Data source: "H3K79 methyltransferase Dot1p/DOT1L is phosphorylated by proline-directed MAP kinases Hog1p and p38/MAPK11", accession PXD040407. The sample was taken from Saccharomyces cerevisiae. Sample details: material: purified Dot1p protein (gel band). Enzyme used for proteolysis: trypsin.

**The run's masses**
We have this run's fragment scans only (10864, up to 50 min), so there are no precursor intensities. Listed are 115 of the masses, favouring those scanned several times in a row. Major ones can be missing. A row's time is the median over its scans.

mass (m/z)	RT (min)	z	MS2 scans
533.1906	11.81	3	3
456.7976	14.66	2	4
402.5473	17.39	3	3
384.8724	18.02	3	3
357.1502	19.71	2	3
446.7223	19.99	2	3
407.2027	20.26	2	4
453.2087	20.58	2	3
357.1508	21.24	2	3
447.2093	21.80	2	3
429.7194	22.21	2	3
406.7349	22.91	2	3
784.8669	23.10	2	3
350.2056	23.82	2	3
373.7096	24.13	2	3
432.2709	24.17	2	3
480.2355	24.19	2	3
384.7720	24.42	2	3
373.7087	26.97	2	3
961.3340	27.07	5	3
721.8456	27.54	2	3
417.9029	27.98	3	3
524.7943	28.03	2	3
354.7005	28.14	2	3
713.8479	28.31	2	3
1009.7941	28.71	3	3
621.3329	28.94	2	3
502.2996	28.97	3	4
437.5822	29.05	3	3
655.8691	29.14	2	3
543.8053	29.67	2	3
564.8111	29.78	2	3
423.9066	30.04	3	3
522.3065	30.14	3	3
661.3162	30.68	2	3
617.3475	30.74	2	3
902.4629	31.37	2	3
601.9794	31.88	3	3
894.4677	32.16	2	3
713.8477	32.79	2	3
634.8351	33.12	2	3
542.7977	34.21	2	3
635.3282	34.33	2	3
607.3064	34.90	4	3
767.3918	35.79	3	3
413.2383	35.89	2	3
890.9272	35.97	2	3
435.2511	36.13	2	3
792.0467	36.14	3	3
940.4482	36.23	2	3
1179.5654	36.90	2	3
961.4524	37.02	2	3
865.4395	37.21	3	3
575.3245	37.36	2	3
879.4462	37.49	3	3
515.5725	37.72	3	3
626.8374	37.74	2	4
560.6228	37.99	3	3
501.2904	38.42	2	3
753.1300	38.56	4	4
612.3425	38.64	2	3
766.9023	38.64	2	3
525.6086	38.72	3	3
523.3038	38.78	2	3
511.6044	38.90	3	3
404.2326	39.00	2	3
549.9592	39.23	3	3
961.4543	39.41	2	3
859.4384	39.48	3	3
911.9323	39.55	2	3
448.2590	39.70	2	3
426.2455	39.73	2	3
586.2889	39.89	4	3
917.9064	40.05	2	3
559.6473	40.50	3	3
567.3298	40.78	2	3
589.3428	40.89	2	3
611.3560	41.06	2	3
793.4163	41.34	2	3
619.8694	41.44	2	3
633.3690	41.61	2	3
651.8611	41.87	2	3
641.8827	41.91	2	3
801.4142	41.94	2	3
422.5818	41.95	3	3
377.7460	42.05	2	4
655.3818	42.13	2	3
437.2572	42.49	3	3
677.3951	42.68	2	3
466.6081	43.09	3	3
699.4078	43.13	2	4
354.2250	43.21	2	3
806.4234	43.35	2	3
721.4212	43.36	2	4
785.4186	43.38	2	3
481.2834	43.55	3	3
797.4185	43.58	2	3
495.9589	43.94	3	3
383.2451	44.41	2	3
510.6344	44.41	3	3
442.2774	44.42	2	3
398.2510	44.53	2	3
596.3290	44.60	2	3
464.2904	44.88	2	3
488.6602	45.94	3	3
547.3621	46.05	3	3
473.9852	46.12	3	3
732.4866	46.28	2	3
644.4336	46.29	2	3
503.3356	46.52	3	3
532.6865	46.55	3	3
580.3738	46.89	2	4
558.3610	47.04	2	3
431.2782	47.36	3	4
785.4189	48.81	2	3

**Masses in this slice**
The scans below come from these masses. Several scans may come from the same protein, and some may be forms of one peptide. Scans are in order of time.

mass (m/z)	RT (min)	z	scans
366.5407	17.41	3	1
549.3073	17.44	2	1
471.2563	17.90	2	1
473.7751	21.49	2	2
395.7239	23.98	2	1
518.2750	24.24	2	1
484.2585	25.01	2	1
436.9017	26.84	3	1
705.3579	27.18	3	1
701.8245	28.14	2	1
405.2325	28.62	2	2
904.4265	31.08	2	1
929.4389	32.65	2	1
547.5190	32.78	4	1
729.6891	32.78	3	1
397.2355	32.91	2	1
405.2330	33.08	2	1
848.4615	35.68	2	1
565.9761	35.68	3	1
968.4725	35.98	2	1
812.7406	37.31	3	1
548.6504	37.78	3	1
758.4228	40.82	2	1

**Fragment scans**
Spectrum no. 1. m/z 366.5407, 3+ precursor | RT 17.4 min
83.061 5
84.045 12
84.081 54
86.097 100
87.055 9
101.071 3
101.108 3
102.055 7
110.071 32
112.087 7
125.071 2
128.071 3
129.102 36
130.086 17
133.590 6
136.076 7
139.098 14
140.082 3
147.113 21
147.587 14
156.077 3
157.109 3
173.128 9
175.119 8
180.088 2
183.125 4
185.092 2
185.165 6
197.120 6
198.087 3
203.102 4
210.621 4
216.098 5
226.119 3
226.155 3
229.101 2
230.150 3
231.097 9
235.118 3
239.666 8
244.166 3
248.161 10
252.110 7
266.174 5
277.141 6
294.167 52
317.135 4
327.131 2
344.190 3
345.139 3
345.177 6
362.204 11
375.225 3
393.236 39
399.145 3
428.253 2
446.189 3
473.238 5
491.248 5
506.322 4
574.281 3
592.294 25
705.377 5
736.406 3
Fragment matches: {"84.045": "immonium E-H2O", "84.081": "immonium K-NH3", "86.097": "immonium L/I", "87.055": "immonium N", "101.108": "immonium K", "102.055": "immonium E", "110.071": "immonium H", "112.087": "immonium R-NH3", "129.102": "y1-H2O", "130.086": "y1-NH3", "147.113": "y1", "147.587": "b2 2+", "197.120": "b3 2+", "198.087": "NT-H2O internal", "203.102": "TE-CO internal", "216.098": "NT internal", "230.150": "y2-H2O", "231.097": "TE internal", "248.161": "y2", "266.174": "a2", "277.141": "b2-NH3", "294.167": "b2", "327.131": "TEN-H2O internal", "344.190": "y3-H2O", "345.139": "TEN internal", "345.177": "y3-NH3", "362.204": "y3", "375.225": "b3-H2O", "393.236": "b3", "446.189": "TENT internal", "473.238": "y4-H2O", "491.248": "y4", "506.322": "b4", "574.281": "y5-H2O", "592.294": "y5", "705.377": "y6", "736.406": "b6"}
Putative peptide: RHVITENTK
Conf.: almost certain
Other contenders: n/a
From: DUB-associated factor 1 (DUF1, Q99247)

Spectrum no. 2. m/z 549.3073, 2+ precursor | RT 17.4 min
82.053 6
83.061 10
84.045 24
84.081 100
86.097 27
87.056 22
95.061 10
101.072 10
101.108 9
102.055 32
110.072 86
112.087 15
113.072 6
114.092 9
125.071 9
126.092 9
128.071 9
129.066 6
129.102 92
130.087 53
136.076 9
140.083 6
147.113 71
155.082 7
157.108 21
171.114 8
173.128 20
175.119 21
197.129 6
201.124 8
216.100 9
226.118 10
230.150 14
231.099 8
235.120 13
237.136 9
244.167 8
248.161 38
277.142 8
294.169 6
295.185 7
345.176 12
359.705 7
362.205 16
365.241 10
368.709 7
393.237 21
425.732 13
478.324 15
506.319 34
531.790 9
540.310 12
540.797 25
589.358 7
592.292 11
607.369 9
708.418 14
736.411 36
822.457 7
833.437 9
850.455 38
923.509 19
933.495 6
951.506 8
Same neutral mass as scan 1, in a different charge state and at about the same time. Recurring here: that scan's b2, b3, b4, b6, y1, y2, y3 and y5.
Fragment matches: {"84.045": "immonium E-H2O", "84.081": "immonium K-NH3", "86.097": "immonium L/I", "87.056": "immonium N", "101.108": "immonium K", "102.055": "immonium E", "110.072": "immonium H", "112.087": "immonium R-NH3", "129.102": "y1-H2O", "130.087": "y1-NH3", "147.113": "y1", "216.100": "NT internal", "230.150": "y2-H2O", "231.099": "TE internal", "237.136": "HV internal", "248.161": "y2", "277.142": "b2-NH3", "294.169": "b2", "295.185": "b5-H2O 2+", "345.176": "y3-NH3", "359.705": "b6-H2O 2+", "362.205": "y3", "365.241": "a3", "368.709": "b6 2+", "393.237": "b3", "425.732": "b7 2+", "478.324": "a4", "506.319": "b4", "540.797": "precursor-NH3 2+", "589.358": "b5-H2O", "592.292": "y5", "607.369": "b5", "708.418": "a6", "736.411": "b6", "822.457": "a7", "833.437": "b7-NH3", "850.455": "b7", "923.509": "a8", "933.495": "b8-H2O", "951.506": "b8"}
Putative peptide: RHVITENTK
Conf.: almost certain
Other contenders: n/a
From: DUB-associated factor 1 (DUF1, Q99247)

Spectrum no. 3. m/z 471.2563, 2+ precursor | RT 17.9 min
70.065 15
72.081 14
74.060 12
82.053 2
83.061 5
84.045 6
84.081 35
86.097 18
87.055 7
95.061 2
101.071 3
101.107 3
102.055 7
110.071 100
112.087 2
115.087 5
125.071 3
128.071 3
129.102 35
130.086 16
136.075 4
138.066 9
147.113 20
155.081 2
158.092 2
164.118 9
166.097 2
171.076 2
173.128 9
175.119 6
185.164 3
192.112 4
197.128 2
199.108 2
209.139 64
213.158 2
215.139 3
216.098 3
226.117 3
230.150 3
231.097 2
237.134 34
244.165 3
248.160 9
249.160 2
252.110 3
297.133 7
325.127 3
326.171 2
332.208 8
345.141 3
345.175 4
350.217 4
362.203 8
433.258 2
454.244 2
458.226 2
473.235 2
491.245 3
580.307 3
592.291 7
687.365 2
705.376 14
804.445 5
Relative to scan 2, this peptide measures about 156.10 Da lighter. The peaks in common include scan 2's y1, y2, y3 and y5. Moved by the same mass: scan 2's b3 to 237.134 (b2 here), b4 to 350.217 (b3 here), b6 to 580.307 (b5 here).
Fragment matches: {"72.081": "immonium V", "74.060": "immonium T", "84.045": "immonium E-H2O", "84.081": "immonium K-NH3", "86.097": "immonium L/I", "87.055": "immonium N", "101.107": "immonium K", "102.055": "immonium E", "110.071": "immonium H", "129.102": "y1-H2O", "130.086": "y1-NH3", "147.113": "y1", "185.164": "VI-CO internal", "197.128": "IT-H2O internal", "209.139": "a2", "213.158": "VI internal", "215.139": "IT internal", "216.098": "NT internal", "230.150": "y2-H2O", "231.097": "TE internal", "237.134": "b2", "248.160": "y2", "332.208": "b3-H2O", "345.141": "TEN internal", "345.175": "y3-NH3", "350.217": "b3", "362.203": "y3", "433.258": "b4-H2O", "458.226": "ITEN internal", "473.235": "y4-H2O", "491.245": "y4", "580.307": "b5", "592.291": "y5", "687.365": "y6-H2O", "705.376": "y6", "804.445": "y7"}
Putative peptide: HVITENTK
Conf.: almost certain
Other contenders: n/a
From: DUB-associated factor 1 (DUF1, Q99247)

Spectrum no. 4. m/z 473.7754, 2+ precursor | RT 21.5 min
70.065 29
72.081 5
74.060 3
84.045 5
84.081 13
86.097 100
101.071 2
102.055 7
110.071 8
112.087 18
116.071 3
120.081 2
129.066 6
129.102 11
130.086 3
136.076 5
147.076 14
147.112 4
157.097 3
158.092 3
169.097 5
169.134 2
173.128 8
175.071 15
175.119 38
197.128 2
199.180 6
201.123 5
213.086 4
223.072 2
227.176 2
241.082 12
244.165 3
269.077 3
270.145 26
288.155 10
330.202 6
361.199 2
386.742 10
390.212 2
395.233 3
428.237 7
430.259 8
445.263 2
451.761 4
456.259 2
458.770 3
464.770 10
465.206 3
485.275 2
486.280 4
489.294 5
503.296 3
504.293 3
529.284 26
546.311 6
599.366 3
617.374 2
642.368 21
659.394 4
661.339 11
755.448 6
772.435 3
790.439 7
Fragment matches: {"74.060": "immonium T", "86.097": "immonium L/I", "112.087": "immonium R-NH3", "147.076": "a2", "158.092": "y1-NH3", "173.128": "SL-CO internal", "175.071": "b2", "175.119": "y1", "199.180": "LL-CO internal", "201.123": "SL internal", "227.176": "LL internal", "270.145": "b3-H2O", "288.155": "b3", "330.202": "y5 2+", "386.742": "y6 2+", "428.237": "y3-NH3", "430.259": "y7 2+", "445.263": "y3", "464.770": "precursor-H2O 2+", "529.284": "y4-NH3", "546.311": "y4", "642.368": "y5-NH3", "659.394": "y5", "755.448": "y6-NH3", "772.435": "b7"}
Putative peptide: SSLLTNRR
Conf.: almost certain
Other contenders: n/a
From: DUB-associated factor 1 (DUF1, Q99247)

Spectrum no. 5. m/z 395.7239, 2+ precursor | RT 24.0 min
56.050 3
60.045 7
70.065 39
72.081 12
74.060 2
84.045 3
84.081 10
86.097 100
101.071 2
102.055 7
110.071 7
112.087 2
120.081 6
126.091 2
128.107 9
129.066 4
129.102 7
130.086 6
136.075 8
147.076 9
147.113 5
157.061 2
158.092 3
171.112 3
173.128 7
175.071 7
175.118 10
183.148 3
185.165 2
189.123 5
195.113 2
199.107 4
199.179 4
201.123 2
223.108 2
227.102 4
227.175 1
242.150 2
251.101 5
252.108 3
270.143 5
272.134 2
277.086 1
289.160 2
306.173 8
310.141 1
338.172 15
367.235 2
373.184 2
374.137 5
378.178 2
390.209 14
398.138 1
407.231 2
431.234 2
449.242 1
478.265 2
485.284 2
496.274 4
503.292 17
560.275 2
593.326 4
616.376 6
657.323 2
Against scan 4, the neutral mass is about 156.10 Da lighter. Shared peaks include that scan's b2 and y1. Moved by the same mass: scan 4's y3 to 289.160 (y2 here), y4 to 390.209 (y3 here), y5 to 503.292 (y4 here).
Fragment matches: {"60.045": "a1", "74.060": "immonium T", "86.097": "immonium L/I", "112.087": "immonium R-NH3", "147.076": "a2", "157.061": "b2-H2O", "158.092": "y1-NH3", "173.128": "SL-CO internal", "175.071": "b2", "175.118": "y1", "199.179": "LL-CO internal", "201.123": "SL internal", "227.175": "LL internal", "270.143": "b3-H2O", "272.134": "y2-NH3", "289.160": "y2", "373.184": "y3-NH3", "390.209": "y3", "485.284": "y4-H2O", "503.292": "y4", "616.376": "y5"}
Putative peptide: SSLLTNR
Conf.: almost certain
Other contenders: n/a
From: DUB-associated factor 1 (DUF1, Q99247)

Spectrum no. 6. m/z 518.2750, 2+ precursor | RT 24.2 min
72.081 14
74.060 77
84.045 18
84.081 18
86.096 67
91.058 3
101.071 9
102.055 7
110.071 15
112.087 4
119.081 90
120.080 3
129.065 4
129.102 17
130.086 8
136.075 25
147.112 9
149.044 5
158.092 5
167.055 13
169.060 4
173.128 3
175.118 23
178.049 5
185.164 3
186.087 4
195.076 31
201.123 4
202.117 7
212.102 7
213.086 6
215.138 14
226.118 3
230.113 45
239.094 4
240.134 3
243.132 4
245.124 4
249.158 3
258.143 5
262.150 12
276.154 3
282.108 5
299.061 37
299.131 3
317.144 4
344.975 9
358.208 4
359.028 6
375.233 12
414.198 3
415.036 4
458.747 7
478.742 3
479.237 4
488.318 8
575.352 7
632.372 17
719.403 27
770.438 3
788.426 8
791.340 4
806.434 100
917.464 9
Fragment matches: {"74.060": "a1", "84.045": "immonium Q-NH3", "86.096": "immonium L/I", "101.071": "immonium Q", "112.087": "immonium R-NH3", "158.092": "y1-NH3", "173.128": "SL-CO internal", "175.118": "y1", "201.123": "SL internal", "202.117": "a2", "212.102": "b2-H2O", "213.086": "b2-NH3", "230.113": "b2", "240.134": "GSL-H2O internal", "245.124": "y2-NH3", "258.143": "GSL internal", "262.150": "y2", "299.131": "b3-H2O", "317.144": "b3", "358.208": "y3-NH3", "375.233": "y3", "458.747": "y9-H2O 2+", "488.318": "y4", "575.352": "y5", "632.372": "y6", "719.403": "y7", "788.426": "y8-H2O", "806.434": "y8", "917.464": "y9-NH3"}
Putative peptide: TQSSGSLLSR
Conf.: almost certain
Other contenders: n/a
From: DUB-associated factor 1 (DUF1, Q99247)

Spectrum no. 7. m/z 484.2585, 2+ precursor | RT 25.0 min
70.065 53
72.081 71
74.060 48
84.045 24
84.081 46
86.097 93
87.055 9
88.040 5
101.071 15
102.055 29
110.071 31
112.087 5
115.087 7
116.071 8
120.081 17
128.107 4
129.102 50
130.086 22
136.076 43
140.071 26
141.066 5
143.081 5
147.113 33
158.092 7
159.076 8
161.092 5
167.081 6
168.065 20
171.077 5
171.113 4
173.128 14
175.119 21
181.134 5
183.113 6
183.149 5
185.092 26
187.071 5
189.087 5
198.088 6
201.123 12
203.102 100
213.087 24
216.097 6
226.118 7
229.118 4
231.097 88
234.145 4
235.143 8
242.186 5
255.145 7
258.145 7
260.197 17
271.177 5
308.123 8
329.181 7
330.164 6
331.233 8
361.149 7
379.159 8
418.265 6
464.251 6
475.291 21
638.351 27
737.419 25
Fragment matches: {"72.081": "immonium V", "74.060": "a1", "84.045": "immonium E-H2O", "84.081": "immonium K-NH3", "86.097": "immonium L/I", "102.055": "immonium E", "129.102": "y1-H2O", "130.086": "y1-NH3", "136.076": "immonium Y", "141.066": "SA-H2O internal", "147.113": "y1", "159.076": "SA internal", "198.088": "GSA-H2O internal", "201.123": "y4-NH3 2+", "203.102": "a2", "213.087": "b2-H2O", "216.097": "GSA internal", "229.118": "EV internal", "231.097": "b2", "242.186": "y2-H2O", "260.197": "y2", "308.123": "YGS internal", "329.181": "GSAL internal", "330.164": "b3", "331.233": "y3", "379.159": "YGSA internal", "418.265": "y4", "475.291": "y5", "638.351": "y6", "737.419": "y7"}
Putative peptide: TEVYGSALK
Conf.: almost certain
Other contenders: n/a
From: DUB-associated factor 1 (DUF1, Q99247)

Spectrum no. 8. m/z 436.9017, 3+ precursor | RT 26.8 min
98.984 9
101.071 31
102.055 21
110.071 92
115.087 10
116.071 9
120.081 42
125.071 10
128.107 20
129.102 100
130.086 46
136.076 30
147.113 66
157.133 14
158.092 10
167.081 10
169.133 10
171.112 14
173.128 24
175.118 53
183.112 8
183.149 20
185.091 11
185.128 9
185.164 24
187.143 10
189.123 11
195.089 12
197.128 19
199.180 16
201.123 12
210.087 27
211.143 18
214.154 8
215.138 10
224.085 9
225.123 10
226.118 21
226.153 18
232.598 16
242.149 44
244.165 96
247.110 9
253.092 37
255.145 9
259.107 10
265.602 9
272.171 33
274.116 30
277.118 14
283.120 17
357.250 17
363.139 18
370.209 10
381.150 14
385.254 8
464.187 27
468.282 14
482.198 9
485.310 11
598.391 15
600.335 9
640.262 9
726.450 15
Fragment matches: {"101.071": "immonium Q", "110.071": "immonium H", "129.102": "y1-H2O", "130.086": "y1-NH3", "147.113": "y1", "226.153": "y2-H2O", "232.598": "b4-H2O 2+", "242.149": "GAL internal", "244.165": "y2", "253.092": "b2", "283.120": "b5-H2O 2+", "357.250": "y3", "363.139": "b3-H2O", "370.209": "GALQ internal", "381.150": "b3", "464.187": "b4-H2O", "468.282": "y4-NH3", "482.198": "b4", "485.310": "y4", "598.391": "y5", "640.262": "b6", "726.450": "y7"}
Putative peptide: HDQTTGALQLPK
Conf.: almost certain
Other contenders: n/a
From: DUB-associated factor 1 (DUF1, Q99247)

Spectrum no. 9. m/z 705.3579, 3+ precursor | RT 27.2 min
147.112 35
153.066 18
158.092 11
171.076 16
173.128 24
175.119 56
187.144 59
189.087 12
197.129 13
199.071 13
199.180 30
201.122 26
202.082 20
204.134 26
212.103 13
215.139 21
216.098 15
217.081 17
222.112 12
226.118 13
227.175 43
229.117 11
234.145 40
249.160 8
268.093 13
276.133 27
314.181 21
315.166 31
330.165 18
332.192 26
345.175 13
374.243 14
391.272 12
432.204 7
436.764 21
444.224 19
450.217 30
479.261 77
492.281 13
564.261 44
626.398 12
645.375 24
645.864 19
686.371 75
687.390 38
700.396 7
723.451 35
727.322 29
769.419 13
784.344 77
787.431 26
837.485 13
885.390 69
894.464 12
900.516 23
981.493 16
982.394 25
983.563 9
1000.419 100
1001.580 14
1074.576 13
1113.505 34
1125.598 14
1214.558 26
Fragment matches: {"147.112": "y1", "234.145": "y2", "315.166": "NSL internal", "330.165": "DLT internal", "345.175": "y3-H2O", "432.204": "y4-H2O", "450.217": "y4", "492.281": "b9-H2O 2+", "564.261": "y5", "700.396": "b6", "727.322": "y6", "769.419": "b7-H2O", "784.344": "y7", "787.431": "b7", "885.390": "y8", "900.516": "b8", "983.563": "b9-H2O", "1000.419": "y9", "1113.505": "y10", "1214.558": "y11"}
Putative peptide: KKDLTNSLTLDTGYNSESK
Conf.: almost certain
Other contenders: n/a
From: DUB-associated factor 1 (DUF1, Q99247)

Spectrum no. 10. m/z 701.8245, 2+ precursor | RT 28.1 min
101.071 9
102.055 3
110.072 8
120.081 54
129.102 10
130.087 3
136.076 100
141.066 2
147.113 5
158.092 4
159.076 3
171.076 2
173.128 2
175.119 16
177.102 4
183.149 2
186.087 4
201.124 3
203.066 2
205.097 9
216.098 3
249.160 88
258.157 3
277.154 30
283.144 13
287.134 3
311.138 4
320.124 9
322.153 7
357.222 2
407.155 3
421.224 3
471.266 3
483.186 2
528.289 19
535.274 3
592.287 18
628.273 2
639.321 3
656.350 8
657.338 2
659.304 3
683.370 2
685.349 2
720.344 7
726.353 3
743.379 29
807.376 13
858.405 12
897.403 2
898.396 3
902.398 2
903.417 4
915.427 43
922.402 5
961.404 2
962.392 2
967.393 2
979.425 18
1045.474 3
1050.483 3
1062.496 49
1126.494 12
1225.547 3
Fragment matches: {"101.071": "immonium Q", "120.081": "immonium F", "136.076": "immonium Y", "158.092": "y1-NH3", "175.119": "y1", "177.102": "FG-CO internal", "186.087": "QG internal", "203.066": "DS internal", "205.097": "FG internal", "216.098": "SQ internal", "249.160": "a2", "258.157": "y2-CH4SO", "277.154": "b2", "283.144": "YF-CO internal", "311.138": "YF internal", "320.124": "FGD internal", "322.153": "y2", "357.222": "y3-CH4SO", "407.155": "FGDS internal", "421.224": "y3", "471.266": "y4-CH4SO", "483.186": "YFGD internal", "528.289": "y5-CH4SO", "592.287": "y5", "656.350": "y6-CH4SO", "720.344": "y6", "743.379": "y7-CH4SO", "807.376": "y7", "858.405": "y8-CH4SO", "915.427": "y9-CH4SO", "922.402": "y8", "962.392": "y9-NH3", "979.425": "y9", "1062.496": "y10-CH4SO", "1126.494": "y10"}
Putative peptide: LYFGDSQGNVM(ox)R
Conf.: almost certain
Other contenders: n/a
From: DUB-associated factor 1 (DUF1, Q99247)

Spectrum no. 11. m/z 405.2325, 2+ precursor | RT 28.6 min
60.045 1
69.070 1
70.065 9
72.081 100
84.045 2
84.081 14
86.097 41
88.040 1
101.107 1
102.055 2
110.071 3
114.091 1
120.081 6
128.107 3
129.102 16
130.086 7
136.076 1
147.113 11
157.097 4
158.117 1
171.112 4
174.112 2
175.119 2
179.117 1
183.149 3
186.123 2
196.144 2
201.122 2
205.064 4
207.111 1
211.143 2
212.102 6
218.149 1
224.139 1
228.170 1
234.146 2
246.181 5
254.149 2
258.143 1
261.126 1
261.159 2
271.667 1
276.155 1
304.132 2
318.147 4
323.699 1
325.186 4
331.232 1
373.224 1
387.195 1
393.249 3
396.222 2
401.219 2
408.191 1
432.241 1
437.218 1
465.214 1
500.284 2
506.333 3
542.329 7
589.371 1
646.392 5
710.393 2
Fragment matches: {"72.081": "immonium V", "84.081": "immonium K-NH3", "86.097": "immonium L/I", "101.107": "immonium K", "120.081": "immonium F", "129.102": "a2", "130.086": "y1-NH3", "147.113": "y1", "157.097": "b2", "205.064": "GM(ox) internal", "228.170": "y2-H2O", "246.181": "y2", "261.126": "M(ox)L internal", "261.159": "LF internal", "304.132": "b3", "318.147": "GM(ox)L internal", "393.249": "y3", "465.214": "GM(ox)LF internal", "500.284": "b5-CH4SO", "506.333": "y4", "589.371": "y5-CH4SO", "646.392": "y6-CH4SO", "710.393": "y6"}
Putative peptide: VGM(ox)LFVK
Conf.: almost certain
Other contenders: n/a
From: DUB-associated factor 1 (DUF1, Q99247)

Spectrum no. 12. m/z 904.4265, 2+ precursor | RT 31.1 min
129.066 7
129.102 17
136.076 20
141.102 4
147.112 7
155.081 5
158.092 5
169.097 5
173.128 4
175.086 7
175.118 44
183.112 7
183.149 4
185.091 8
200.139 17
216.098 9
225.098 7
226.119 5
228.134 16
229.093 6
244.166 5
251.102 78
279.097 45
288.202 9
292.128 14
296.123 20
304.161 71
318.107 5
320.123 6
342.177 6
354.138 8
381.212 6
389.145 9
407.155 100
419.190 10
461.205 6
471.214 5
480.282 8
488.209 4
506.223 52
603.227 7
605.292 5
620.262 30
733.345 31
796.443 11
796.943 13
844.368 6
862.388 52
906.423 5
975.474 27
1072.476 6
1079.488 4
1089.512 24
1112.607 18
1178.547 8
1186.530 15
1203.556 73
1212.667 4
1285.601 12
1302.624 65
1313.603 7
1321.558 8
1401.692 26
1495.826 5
Fragment matches: {"136.076": "immonium Y", "158.092": "y1-NH3", "175.118": "y1", "200.139": "QV-CO internal", "228.134": "QV internal", "229.093": "NN internal", "251.102": "a2", "279.097": "b2", "292.128": "YQ internal", "304.161": "y2", "342.177": "NNI internal", "389.145": "b3-H2O", "407.155": "b3", "419.190": "y3", "488.209": "b4-H2O", "506.223": "b4", "605.292": "b5", "620.262": "y5", "733.345": "y6", "862.388": "y7", "975.474": "y8", "1089.512": "y9", "1186.530": "y10-NH3", "1203.556": "y10", "1285.601": "b11-NH3", "1302.624": "b11", "1401.692": "y12"}
Putative peptide: DYQVVNNIEINSDER
Conf.: almost certain
Other contenders: n/a
From: DUB-associated factor 1 (DUF1, Q99247)

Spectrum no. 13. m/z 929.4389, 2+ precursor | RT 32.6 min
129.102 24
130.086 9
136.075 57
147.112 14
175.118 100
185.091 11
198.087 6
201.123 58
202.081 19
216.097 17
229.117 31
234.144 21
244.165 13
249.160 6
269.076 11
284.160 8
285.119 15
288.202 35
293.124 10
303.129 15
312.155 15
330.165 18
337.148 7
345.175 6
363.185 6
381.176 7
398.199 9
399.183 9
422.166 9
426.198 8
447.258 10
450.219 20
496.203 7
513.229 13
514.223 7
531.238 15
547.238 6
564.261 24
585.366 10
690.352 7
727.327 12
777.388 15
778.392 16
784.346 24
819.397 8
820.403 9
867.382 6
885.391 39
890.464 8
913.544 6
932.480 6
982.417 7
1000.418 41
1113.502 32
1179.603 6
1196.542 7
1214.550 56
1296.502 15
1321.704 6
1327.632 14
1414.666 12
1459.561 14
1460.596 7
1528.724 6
Against scan 9, this peptide measures about 256.19 Da lighter. Shared peaks include scan 9's y4, y5, y6, y7, y8, y9, y10 and y11. Moved by the same mass: that scan's b7 to 531.238 (b5 here).
Fragment matches: {"129.102": "y1-H2O", "130.086": "y1-NH3", "136.075": "immonium Y", "147.112": "y1", "198.087": "TN-H2O internal", "201.123": "a2", "202.081": "NS internal", "216.097": "TN internal", "229.117": "b2", "234.144": "y2", "285.119": "TNS-H2O internal", "303.129": "TNS internal", "312.155": "b3-H2O", "330.165": "b3", "345.175": "y3-H2O", "363.185": "y3", "422.166": "GYNS internal", "426.198": "b4-H2O", "450.219": "y4", "513.229": "b5-H2O", "531.238": "b5", "547.238": "y5-NH3", "564.261": "y5", "727.327": "y6", "784.346": "y7", "867.382": "y8-H2O", "885.391": "y8", "982.417": "y9-H2O", "1000.418": "y9", "1113.502": "y10", "1196.542": "y11-H2O", "1214.550": "y11", "1327.632": "y12", "1414.666": "y13"}
Putative peptide: DLTNSLTLDTGYNSESK
Conf.: almost certain
Other contenders: n/a
From: DUB-associated factor 1 (DUF1, Q99247)

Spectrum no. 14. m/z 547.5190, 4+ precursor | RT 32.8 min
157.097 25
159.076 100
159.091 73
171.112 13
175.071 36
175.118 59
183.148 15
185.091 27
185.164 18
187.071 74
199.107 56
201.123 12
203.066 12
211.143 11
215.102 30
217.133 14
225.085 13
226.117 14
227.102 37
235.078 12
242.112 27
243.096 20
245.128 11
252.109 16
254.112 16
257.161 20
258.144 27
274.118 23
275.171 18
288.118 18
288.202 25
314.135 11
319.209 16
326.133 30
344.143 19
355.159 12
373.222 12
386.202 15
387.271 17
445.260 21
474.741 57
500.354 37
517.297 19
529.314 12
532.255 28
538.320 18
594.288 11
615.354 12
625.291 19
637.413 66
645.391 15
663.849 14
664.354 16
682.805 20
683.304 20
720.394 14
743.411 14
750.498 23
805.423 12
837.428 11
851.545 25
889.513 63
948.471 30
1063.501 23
Fragment matches: {"159.076": "a2", "159.091": "immonium W", "187.071": "b2", "257.161": "y2-H2O", "258.144": "y2-NH3", "275.171": "y2", "288.118": "b3", "314.135": "PES internal", "373.222": "PFK internal", "386.202": "y3-H2O", "445.260": "y7 2+", "517.297": "y4", "645.391": "y5", "663.849": "y10 2+", "664.354": "y10 2+ M+1", "720.394": "y11 2+", "743.411": "PFKLEQ internal", "805.423": "y13-CH4SO 2+", "837.428": "y13 2+", "889.513": "y7"}
Putative peptide: DATPESM(ox)LWNHPFKLEQK
Conf.: almost certain
Other contenders: n/a
From: DUB-associated factor 1 (DUF1, Q99247)

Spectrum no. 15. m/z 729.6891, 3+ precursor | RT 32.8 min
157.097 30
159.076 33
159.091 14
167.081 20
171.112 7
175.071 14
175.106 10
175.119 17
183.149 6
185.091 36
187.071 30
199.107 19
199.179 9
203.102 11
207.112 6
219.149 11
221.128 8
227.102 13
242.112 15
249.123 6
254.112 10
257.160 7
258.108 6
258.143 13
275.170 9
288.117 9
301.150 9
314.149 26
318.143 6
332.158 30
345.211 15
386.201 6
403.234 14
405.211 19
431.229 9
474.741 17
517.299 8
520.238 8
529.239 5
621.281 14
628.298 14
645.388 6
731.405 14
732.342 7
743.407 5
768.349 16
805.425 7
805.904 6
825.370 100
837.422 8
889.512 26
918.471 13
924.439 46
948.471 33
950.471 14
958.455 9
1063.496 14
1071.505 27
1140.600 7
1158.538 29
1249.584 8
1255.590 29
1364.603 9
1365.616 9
The same neutral mass as scan 14, in a different charge state and at about the same time. Shared peaks include that scan's b2, b3, y2, y4, y5, y7 and y13 2+.
Fragment matches: {"159.076": "a2", "159.091": "immonium W", "187.071": "b2", "257.160": "y2-H2O", "258.143": "y2-NH3", "275.170": "y2", "288.117": "b3", "386.201": "y3-H2O", "517.299": "y4", "645.388": "y5", "805.425": "y13-CH4SO 2+", "837.422": "y13 2+", "889.512": "y7", "918.471": "y15-CH4SO 2+", "950.471": "y15 2+", "1140.600": "y9"}
Putative peptide: DATPESM(ox)LWNHPFKLEQK
Conf.: highly likely
Other contenders: n/a
From: DUB-associated factor 1 (DUF1, Q99247)

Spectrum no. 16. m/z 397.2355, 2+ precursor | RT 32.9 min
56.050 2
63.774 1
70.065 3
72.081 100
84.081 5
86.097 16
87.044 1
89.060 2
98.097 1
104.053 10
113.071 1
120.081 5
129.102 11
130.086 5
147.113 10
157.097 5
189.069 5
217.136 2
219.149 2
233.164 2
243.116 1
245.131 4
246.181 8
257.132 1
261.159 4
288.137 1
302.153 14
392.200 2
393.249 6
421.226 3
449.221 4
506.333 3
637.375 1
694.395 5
Against scan 11, this peptide measures about 15.99 Da lighter. Recurring here: scan 11's b2, y1, y2, y3 and y4. Shifted by that mass: scan 11's b3 to 288.137, y6 to 694.395.
Fragment matches: {"72.081": "immonium V", "84.081": "immonium K-NH3", "86.097": "immonium L/I", "104.053": "immonium M", "120.081": "immonium F", "129.102": "a2", "130.086": "y1-NH3", "147.113": "y1", "157.097": "b2", "189.069": "GM internal", "217.136": "ML-CO internal", "233.164": "LF-CO internal", "245.131": "ML internal", "246.181": "y2", "261.159": "LF internal", "288.137": "b3", "302.153": "GML internal", "392.200": "MLF internal", "393.249": "y3", "449.221": "GMLF internal", "506.333": "y4", "637.375": "y5", "694.395": "y6"}
Putative peptide: VGMLFVK
Conf.: almost certain
Other contenders: n/a
From: DUB-associated factor 1 (DUF1, Q99247)

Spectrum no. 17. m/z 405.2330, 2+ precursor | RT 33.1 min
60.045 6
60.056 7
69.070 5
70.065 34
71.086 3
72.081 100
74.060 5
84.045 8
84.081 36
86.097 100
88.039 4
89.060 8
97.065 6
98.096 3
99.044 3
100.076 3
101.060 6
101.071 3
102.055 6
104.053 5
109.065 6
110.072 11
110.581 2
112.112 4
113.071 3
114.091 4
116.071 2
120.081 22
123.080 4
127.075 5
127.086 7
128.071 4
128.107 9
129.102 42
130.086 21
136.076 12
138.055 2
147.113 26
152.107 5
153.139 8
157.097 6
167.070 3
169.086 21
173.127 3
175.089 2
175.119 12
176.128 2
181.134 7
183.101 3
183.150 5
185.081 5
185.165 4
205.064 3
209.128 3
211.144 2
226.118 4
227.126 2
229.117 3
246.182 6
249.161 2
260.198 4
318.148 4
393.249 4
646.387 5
Same precursor as scan 11, but 4 min later. The peaks in common include that scan's b2, y1, y2 and y3.
Fragment matches: {"72.081": "immonium V", "84.081": "immonium K-NH3", "86.097": "immonium L/I", "104.053": "immonium M", "120.081": "immonium F", "129.102": "a2", "130.086": "y1-NH3", "147.113": "y1", "157.097": "b2", "205.064": "GM(ox) internal", "246.182": "y2", "318.148": "GM(ox)L internal", "393.249": "y3"}
Putative peptide: VGM(ox)LFVK
Conf.: highly likely
Other contenders: n/a
From: DUB-associated factor 1 (DUF1, Q99247)

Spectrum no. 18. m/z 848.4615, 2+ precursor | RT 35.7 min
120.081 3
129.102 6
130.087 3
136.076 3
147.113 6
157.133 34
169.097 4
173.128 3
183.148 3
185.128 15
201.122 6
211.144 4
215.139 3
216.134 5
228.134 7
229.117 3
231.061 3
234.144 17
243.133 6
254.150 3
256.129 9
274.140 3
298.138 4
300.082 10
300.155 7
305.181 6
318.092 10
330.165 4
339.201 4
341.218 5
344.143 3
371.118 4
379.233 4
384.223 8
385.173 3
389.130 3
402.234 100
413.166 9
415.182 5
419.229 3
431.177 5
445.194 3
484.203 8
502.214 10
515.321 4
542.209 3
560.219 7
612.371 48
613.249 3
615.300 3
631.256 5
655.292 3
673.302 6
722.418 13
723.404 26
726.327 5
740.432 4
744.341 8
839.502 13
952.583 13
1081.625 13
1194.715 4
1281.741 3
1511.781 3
Fragment matches: {"129.102": "y1-H2O", "130.087": "y1-NH3", "147.113": "y1", "157.133": "a2", "169.097": "PA internal", "173.128": "SL-CO internal", "183.148": "PL-CO internal", "185.128": "b2", "201.122": "SL internal", "211.144": "PL internal", "215.139": "LE-CO internal", "216.134": "y2-H2O", "228.134": "VQ internal", "229.117": "ID internal", "231.061": "DD internal", "234.144": "y2", "243.133": "LE internal", "256.129": "PAS internal", "300.082": "DDS-H2O internal", "300.155": "b3", "305.181": "y3", "318.092": "DDS internal", "330.165": "SLE internal", "339.201": "QPL internal", "341.218": "LVQ internal", "344.143": "IDD internal", "379.233": "PLPA internal", "384.223": "y4-H2O", "402.234": "y4", "415.182": "b4", "431.177": "IDDS internal", "445.194": "DSLE internal", "484.203": "b5-H2O", "502.214": "b5", "515.321": "y5", "612.371": "y6", "615.300": "b6", "722.418": "y7-H2O", "723.404": "y7-NH3", "726.327": "b7-H2O", "740.432": "y7", "744.341": "b7", "839.502": "y8", "952.583": "y9", "1081.625": "y10", "1194.715": "y11", "1281.741": "y12", "1511.781": "y14"}
Putative peptide: AIDDSLELVQPLPASK
Conf.: almost certain
Other contenders: n/a
From: DUB-associated factor 1 (DUF1, Q99247)

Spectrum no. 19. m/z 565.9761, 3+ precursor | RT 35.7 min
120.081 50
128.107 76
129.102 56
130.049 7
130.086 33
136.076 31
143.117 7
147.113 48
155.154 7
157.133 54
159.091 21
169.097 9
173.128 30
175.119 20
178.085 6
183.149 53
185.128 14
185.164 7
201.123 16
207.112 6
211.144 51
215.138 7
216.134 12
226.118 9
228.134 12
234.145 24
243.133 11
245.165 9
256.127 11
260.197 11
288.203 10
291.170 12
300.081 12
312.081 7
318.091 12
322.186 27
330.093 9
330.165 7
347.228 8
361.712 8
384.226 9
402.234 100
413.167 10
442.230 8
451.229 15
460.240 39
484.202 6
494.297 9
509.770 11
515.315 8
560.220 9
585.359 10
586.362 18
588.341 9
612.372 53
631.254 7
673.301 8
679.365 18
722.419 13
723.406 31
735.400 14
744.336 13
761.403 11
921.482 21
The same neutral mass as scan 18, in a different charge state and at about the same time. Shared peaks include scan 18's b2, b7, y1, y2, y4, y5 and y6.
Fragment matches: {"129.102": "y1-H2O", "130.086": "y1-NH3", "147.113": "y1", "157.133": "a2", "185.128": "b2", "216.134": "y2-H2O", "234.145": "y2", "256.127": "PAS internal", "300.081": "DDS-H2O internal", "318.091": "DDS internal", "330.165": "SLE internal", "361.712": "y7-H2O 2+", "384.226": "y4-H2O", "402.234": "y4", "484.202": "b5-H2O", "515.315": "y5", "612.372": "y6", "722.419": "y7-H2O", "723.406": "y7-NH3", "744.336": "b7"}
Putative peptide: AIDDSLELVQPLPASK
Conf.: highly likely
Other contenders: n/a
From: DUB-associated factor 1 (DUF1, Q99247)

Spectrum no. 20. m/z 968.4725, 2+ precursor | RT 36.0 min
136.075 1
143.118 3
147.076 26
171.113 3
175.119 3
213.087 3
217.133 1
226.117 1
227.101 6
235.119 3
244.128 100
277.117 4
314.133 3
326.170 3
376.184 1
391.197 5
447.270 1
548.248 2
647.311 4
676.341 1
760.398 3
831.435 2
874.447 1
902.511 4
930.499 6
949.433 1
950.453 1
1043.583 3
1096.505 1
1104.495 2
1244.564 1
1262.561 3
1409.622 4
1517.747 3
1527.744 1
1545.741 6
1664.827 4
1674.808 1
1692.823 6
Fragment matches: {"143.118": "a2", "147.076": "y1", "171.113": "b2", "213.087": "PD internal", "226.117": "y2-H2O", "227.101": "y2-NH3", "235.119": "PH internal", "244.128": "y2", "314.133": "PDT internal", "326.170": "LPD internal", "391.197": "y3", "447.270": "PHVI internal", "548.248": "PDTPH internal", "647.311": "PDTPHV internal", "676.341": "PHVIND internal", "831.435": "b8", "902.511": "a9", "930.499": "b9", "1043.583": "b10", "1517.747": "a15", "1527.744": "b15-H2O", "1545.741": "b15", "1664.827": "a16", "1674.808": "b16-H2O", "1692.823": "b16"}
Putative peptide: GILPDTPHVINDDSAFPQ
Conf.: highly likely
Other contenders: n/a
From: DUB-associated factor 1 (DUF1, Q99247)

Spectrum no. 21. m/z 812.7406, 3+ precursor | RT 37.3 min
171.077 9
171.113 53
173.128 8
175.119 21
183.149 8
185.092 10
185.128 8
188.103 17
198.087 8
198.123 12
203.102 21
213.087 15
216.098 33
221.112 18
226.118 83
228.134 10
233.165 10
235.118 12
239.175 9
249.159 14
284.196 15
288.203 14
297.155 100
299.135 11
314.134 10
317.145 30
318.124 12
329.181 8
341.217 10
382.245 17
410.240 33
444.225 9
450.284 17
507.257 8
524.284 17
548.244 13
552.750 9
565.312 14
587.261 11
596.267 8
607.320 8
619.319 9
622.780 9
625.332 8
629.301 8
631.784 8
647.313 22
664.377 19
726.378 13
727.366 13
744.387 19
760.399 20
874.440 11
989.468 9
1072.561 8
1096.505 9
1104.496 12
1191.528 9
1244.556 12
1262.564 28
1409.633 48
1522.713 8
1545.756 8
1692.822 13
Relative to scan 20, the neutral mass is about 500.27 Da heavier. Shared peaks include that scan's b2, b15 and b16. Shifted by that mass: that scan's y2 to 744.387 (y7 here).
Fragment matches: {"171.113": "b2", "203.102": "y2-H2O", "221.112": "y2", "284.196": "b3", "297.155": "PQA internal", "314.134": "PDT internal", "317.145": "y3-H2O", "329.181": "INT internal", "410.240": "PQAI internal", "444.225": "AFPQ internal", "524.284": "PQAIN internal", "548.244": "PDTPH internal", "625.332": "PQAINT internal", "647.313": "PDTPHV internal", "726.378": "y7-H2O", "727.366": "y7-NH3", "744.387": "y7", "1545.756": "b15", "1692.822": "b16"}
Putative peptide: GILPDTPHVINDDSAFPQAINTT
Conf.: about even
Other contenders: n/a
From: DUB-associated factor 1 (DUF1, Q99247), if the peptide is right

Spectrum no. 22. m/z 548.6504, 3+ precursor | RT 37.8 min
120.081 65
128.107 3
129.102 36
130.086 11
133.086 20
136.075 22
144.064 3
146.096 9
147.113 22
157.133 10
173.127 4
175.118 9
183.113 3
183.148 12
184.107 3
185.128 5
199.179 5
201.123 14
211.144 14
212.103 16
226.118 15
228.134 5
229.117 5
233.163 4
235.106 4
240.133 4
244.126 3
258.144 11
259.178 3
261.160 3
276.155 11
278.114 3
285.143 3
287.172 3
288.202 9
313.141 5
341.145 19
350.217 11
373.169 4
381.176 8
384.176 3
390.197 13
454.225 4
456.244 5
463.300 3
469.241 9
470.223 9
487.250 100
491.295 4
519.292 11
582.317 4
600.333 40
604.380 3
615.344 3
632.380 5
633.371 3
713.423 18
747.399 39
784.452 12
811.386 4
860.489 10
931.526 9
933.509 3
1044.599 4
Fragment matches: {"129.102": "y1-H2O", "130.086": "y1-NH3", "136.075": "immonium Y", "147.113": "y1", "157.133": "IA-CO internal", "183.148": "LP-CO internal", "184.107": "PN-CO internal", "185.128": "IA internal", "201.123": "LD-CO internal", "211.144": "LP internal", "212.103": "PN internal", "228.134": "GGI internal", "229.117": "LD internal", "244.126": "y4 2+", "258.144": "y2-H2O", "276.155": "y2", "278.114": "YGG internal", "341.145": "PNE internal", "373.169": "y3-NH3", "390.197": "y3", "454.225": "LPNE internal", "469.241": "y4-H2O", "470.223": "y4-NH3", "487.250": "y4", "491.295": "a5", "519.292": "b5", "582.317": "y5-H2O", "600.333": "y5", "604.380": "a6", "615.344": "b6-NH3", "632.380": "b6", "713.423": "y6", "747.399": "b7", "784.452": "y7", "860.489": "b8", "931.526": "b9", "1044.599": "b10"}
Putative peptide: KYGGILDIALLPNEK
Conf.: almost certain
Other contenders: n/a
From: DUB-associated factor 1 (DUF1, Q99247)

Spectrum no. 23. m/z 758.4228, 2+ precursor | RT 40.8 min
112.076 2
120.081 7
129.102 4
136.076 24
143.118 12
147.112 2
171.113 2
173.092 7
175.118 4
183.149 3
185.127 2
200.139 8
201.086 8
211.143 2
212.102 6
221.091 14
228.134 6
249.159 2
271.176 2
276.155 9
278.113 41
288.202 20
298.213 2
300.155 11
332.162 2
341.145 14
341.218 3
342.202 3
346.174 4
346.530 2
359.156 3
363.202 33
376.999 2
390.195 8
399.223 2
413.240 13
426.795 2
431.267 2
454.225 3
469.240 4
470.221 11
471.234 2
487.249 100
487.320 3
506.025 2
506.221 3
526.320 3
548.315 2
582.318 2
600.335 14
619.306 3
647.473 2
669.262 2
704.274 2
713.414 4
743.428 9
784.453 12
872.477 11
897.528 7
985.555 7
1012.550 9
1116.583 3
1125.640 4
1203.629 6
Relative to scan 22, this peptide measures about 128.10 Da lighter. Shared peaks include that scan's y1, y2, y3, y4, y5, y6 and y7. Shifted by that mass: scan 22's b7 to 619.306 (b6 here).
Fragment matches: {"129.102": "y1-H2O", "136.076": "immonium Y", "143.118": "GI-CO internal", "147.112": "y1", "171.113": "GI internal", "183.149": "LP-CO internal", "185.127": "IA internal", "211.143": "LP internal", "212.102": "PN internal", "221.091": "b2", "228.134": "GGI internal", "276.155": "y2", "278.113": "b3", "298.213": "IAL internal", "300.155": "DIA internal", "341.145": "PNE internal", "341.218": "GGIL internal", "342.202": "ILD internal", "390.195": "y3", "399.223": "GILD internal", "413.240": "LDIA internal", "454.225": "LPNE internal", "469.240": "y4-H2O", "470.221": "y4-NH3", "487.249": "y4", "582.318": "y5-H2O", "600.335": "y5", "619.306": "b6", "713.414": "y6", "784.453": "y7", "897.528": "y8", "1012.550": "y9", "1125.640": "y10"}
Putative peptide: YGGILDIALLPNEK
Conf.: almost certain
Other contenders: n/a
From: DUB-associated factor 1 (DUF1, Q99247)

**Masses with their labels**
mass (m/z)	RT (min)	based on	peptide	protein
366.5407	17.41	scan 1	RHVITENTK	DUF1
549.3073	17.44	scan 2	RHVITENTK	DUF1
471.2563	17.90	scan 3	HVITENTK	DUF1
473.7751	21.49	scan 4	SSLLTNRR	DUF1
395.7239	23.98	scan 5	SSLLTNR	DUF1
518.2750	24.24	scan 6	TQSSGSLLSR	DUF1
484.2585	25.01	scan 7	TEVYGSALK	DUF1
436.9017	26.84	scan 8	HDQTTGALQLPK	DUF1
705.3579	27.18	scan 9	KKDLTNSLTLDTGYNSESK	DUF1
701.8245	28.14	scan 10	LYFGDSQGNVM(ox)R	DUF1
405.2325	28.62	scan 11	VGM(ox)LFVK	DUF1
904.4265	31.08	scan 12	DYQVVNNIEINSDER	DUF1
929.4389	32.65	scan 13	DLTNSLTLDTGYNSESK	DUF1
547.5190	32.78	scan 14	DATPESM(ox)LWNHPFKLEQK	DUF1
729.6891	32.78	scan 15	DATPESM(ox)LWNHPFKLEQK	DUF1
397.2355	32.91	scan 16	VGMLFVK	DUF1
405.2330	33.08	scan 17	VGM(ox)LFVK	DUF1
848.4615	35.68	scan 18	AIDDSLELVQPLPASK	DUF1
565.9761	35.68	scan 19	AIDDSLELVQPLPASK	DUF1
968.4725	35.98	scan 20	GILPDTPHVINDDSAFPQ	DUF1
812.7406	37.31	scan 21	GILPDTPHVINDDSAFPQAINTT (uncertain)	DUF1, if the peptide is right
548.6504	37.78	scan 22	KYGGILDIALLPNEK	DUF1
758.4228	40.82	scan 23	YGGILDIALLPNEK	DUF1

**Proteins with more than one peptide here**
- Scans 1, 2, 3, 4, 5, 6, 7, 8, 9, 10, 11, 12, 13, 14, 15, 16, 17, 18, 19, 20, 22 and 23: 17 peptides of DUB-associated factor 1 (DUF1, Q99247). These scans cover residues 301-312, 334-345, 388-402, 435-450, 497-503, 511-534, 569-587, 645-660, 666-675, 699-716 and 726-743 of its 1116 residues. Scan 21 may belong here too.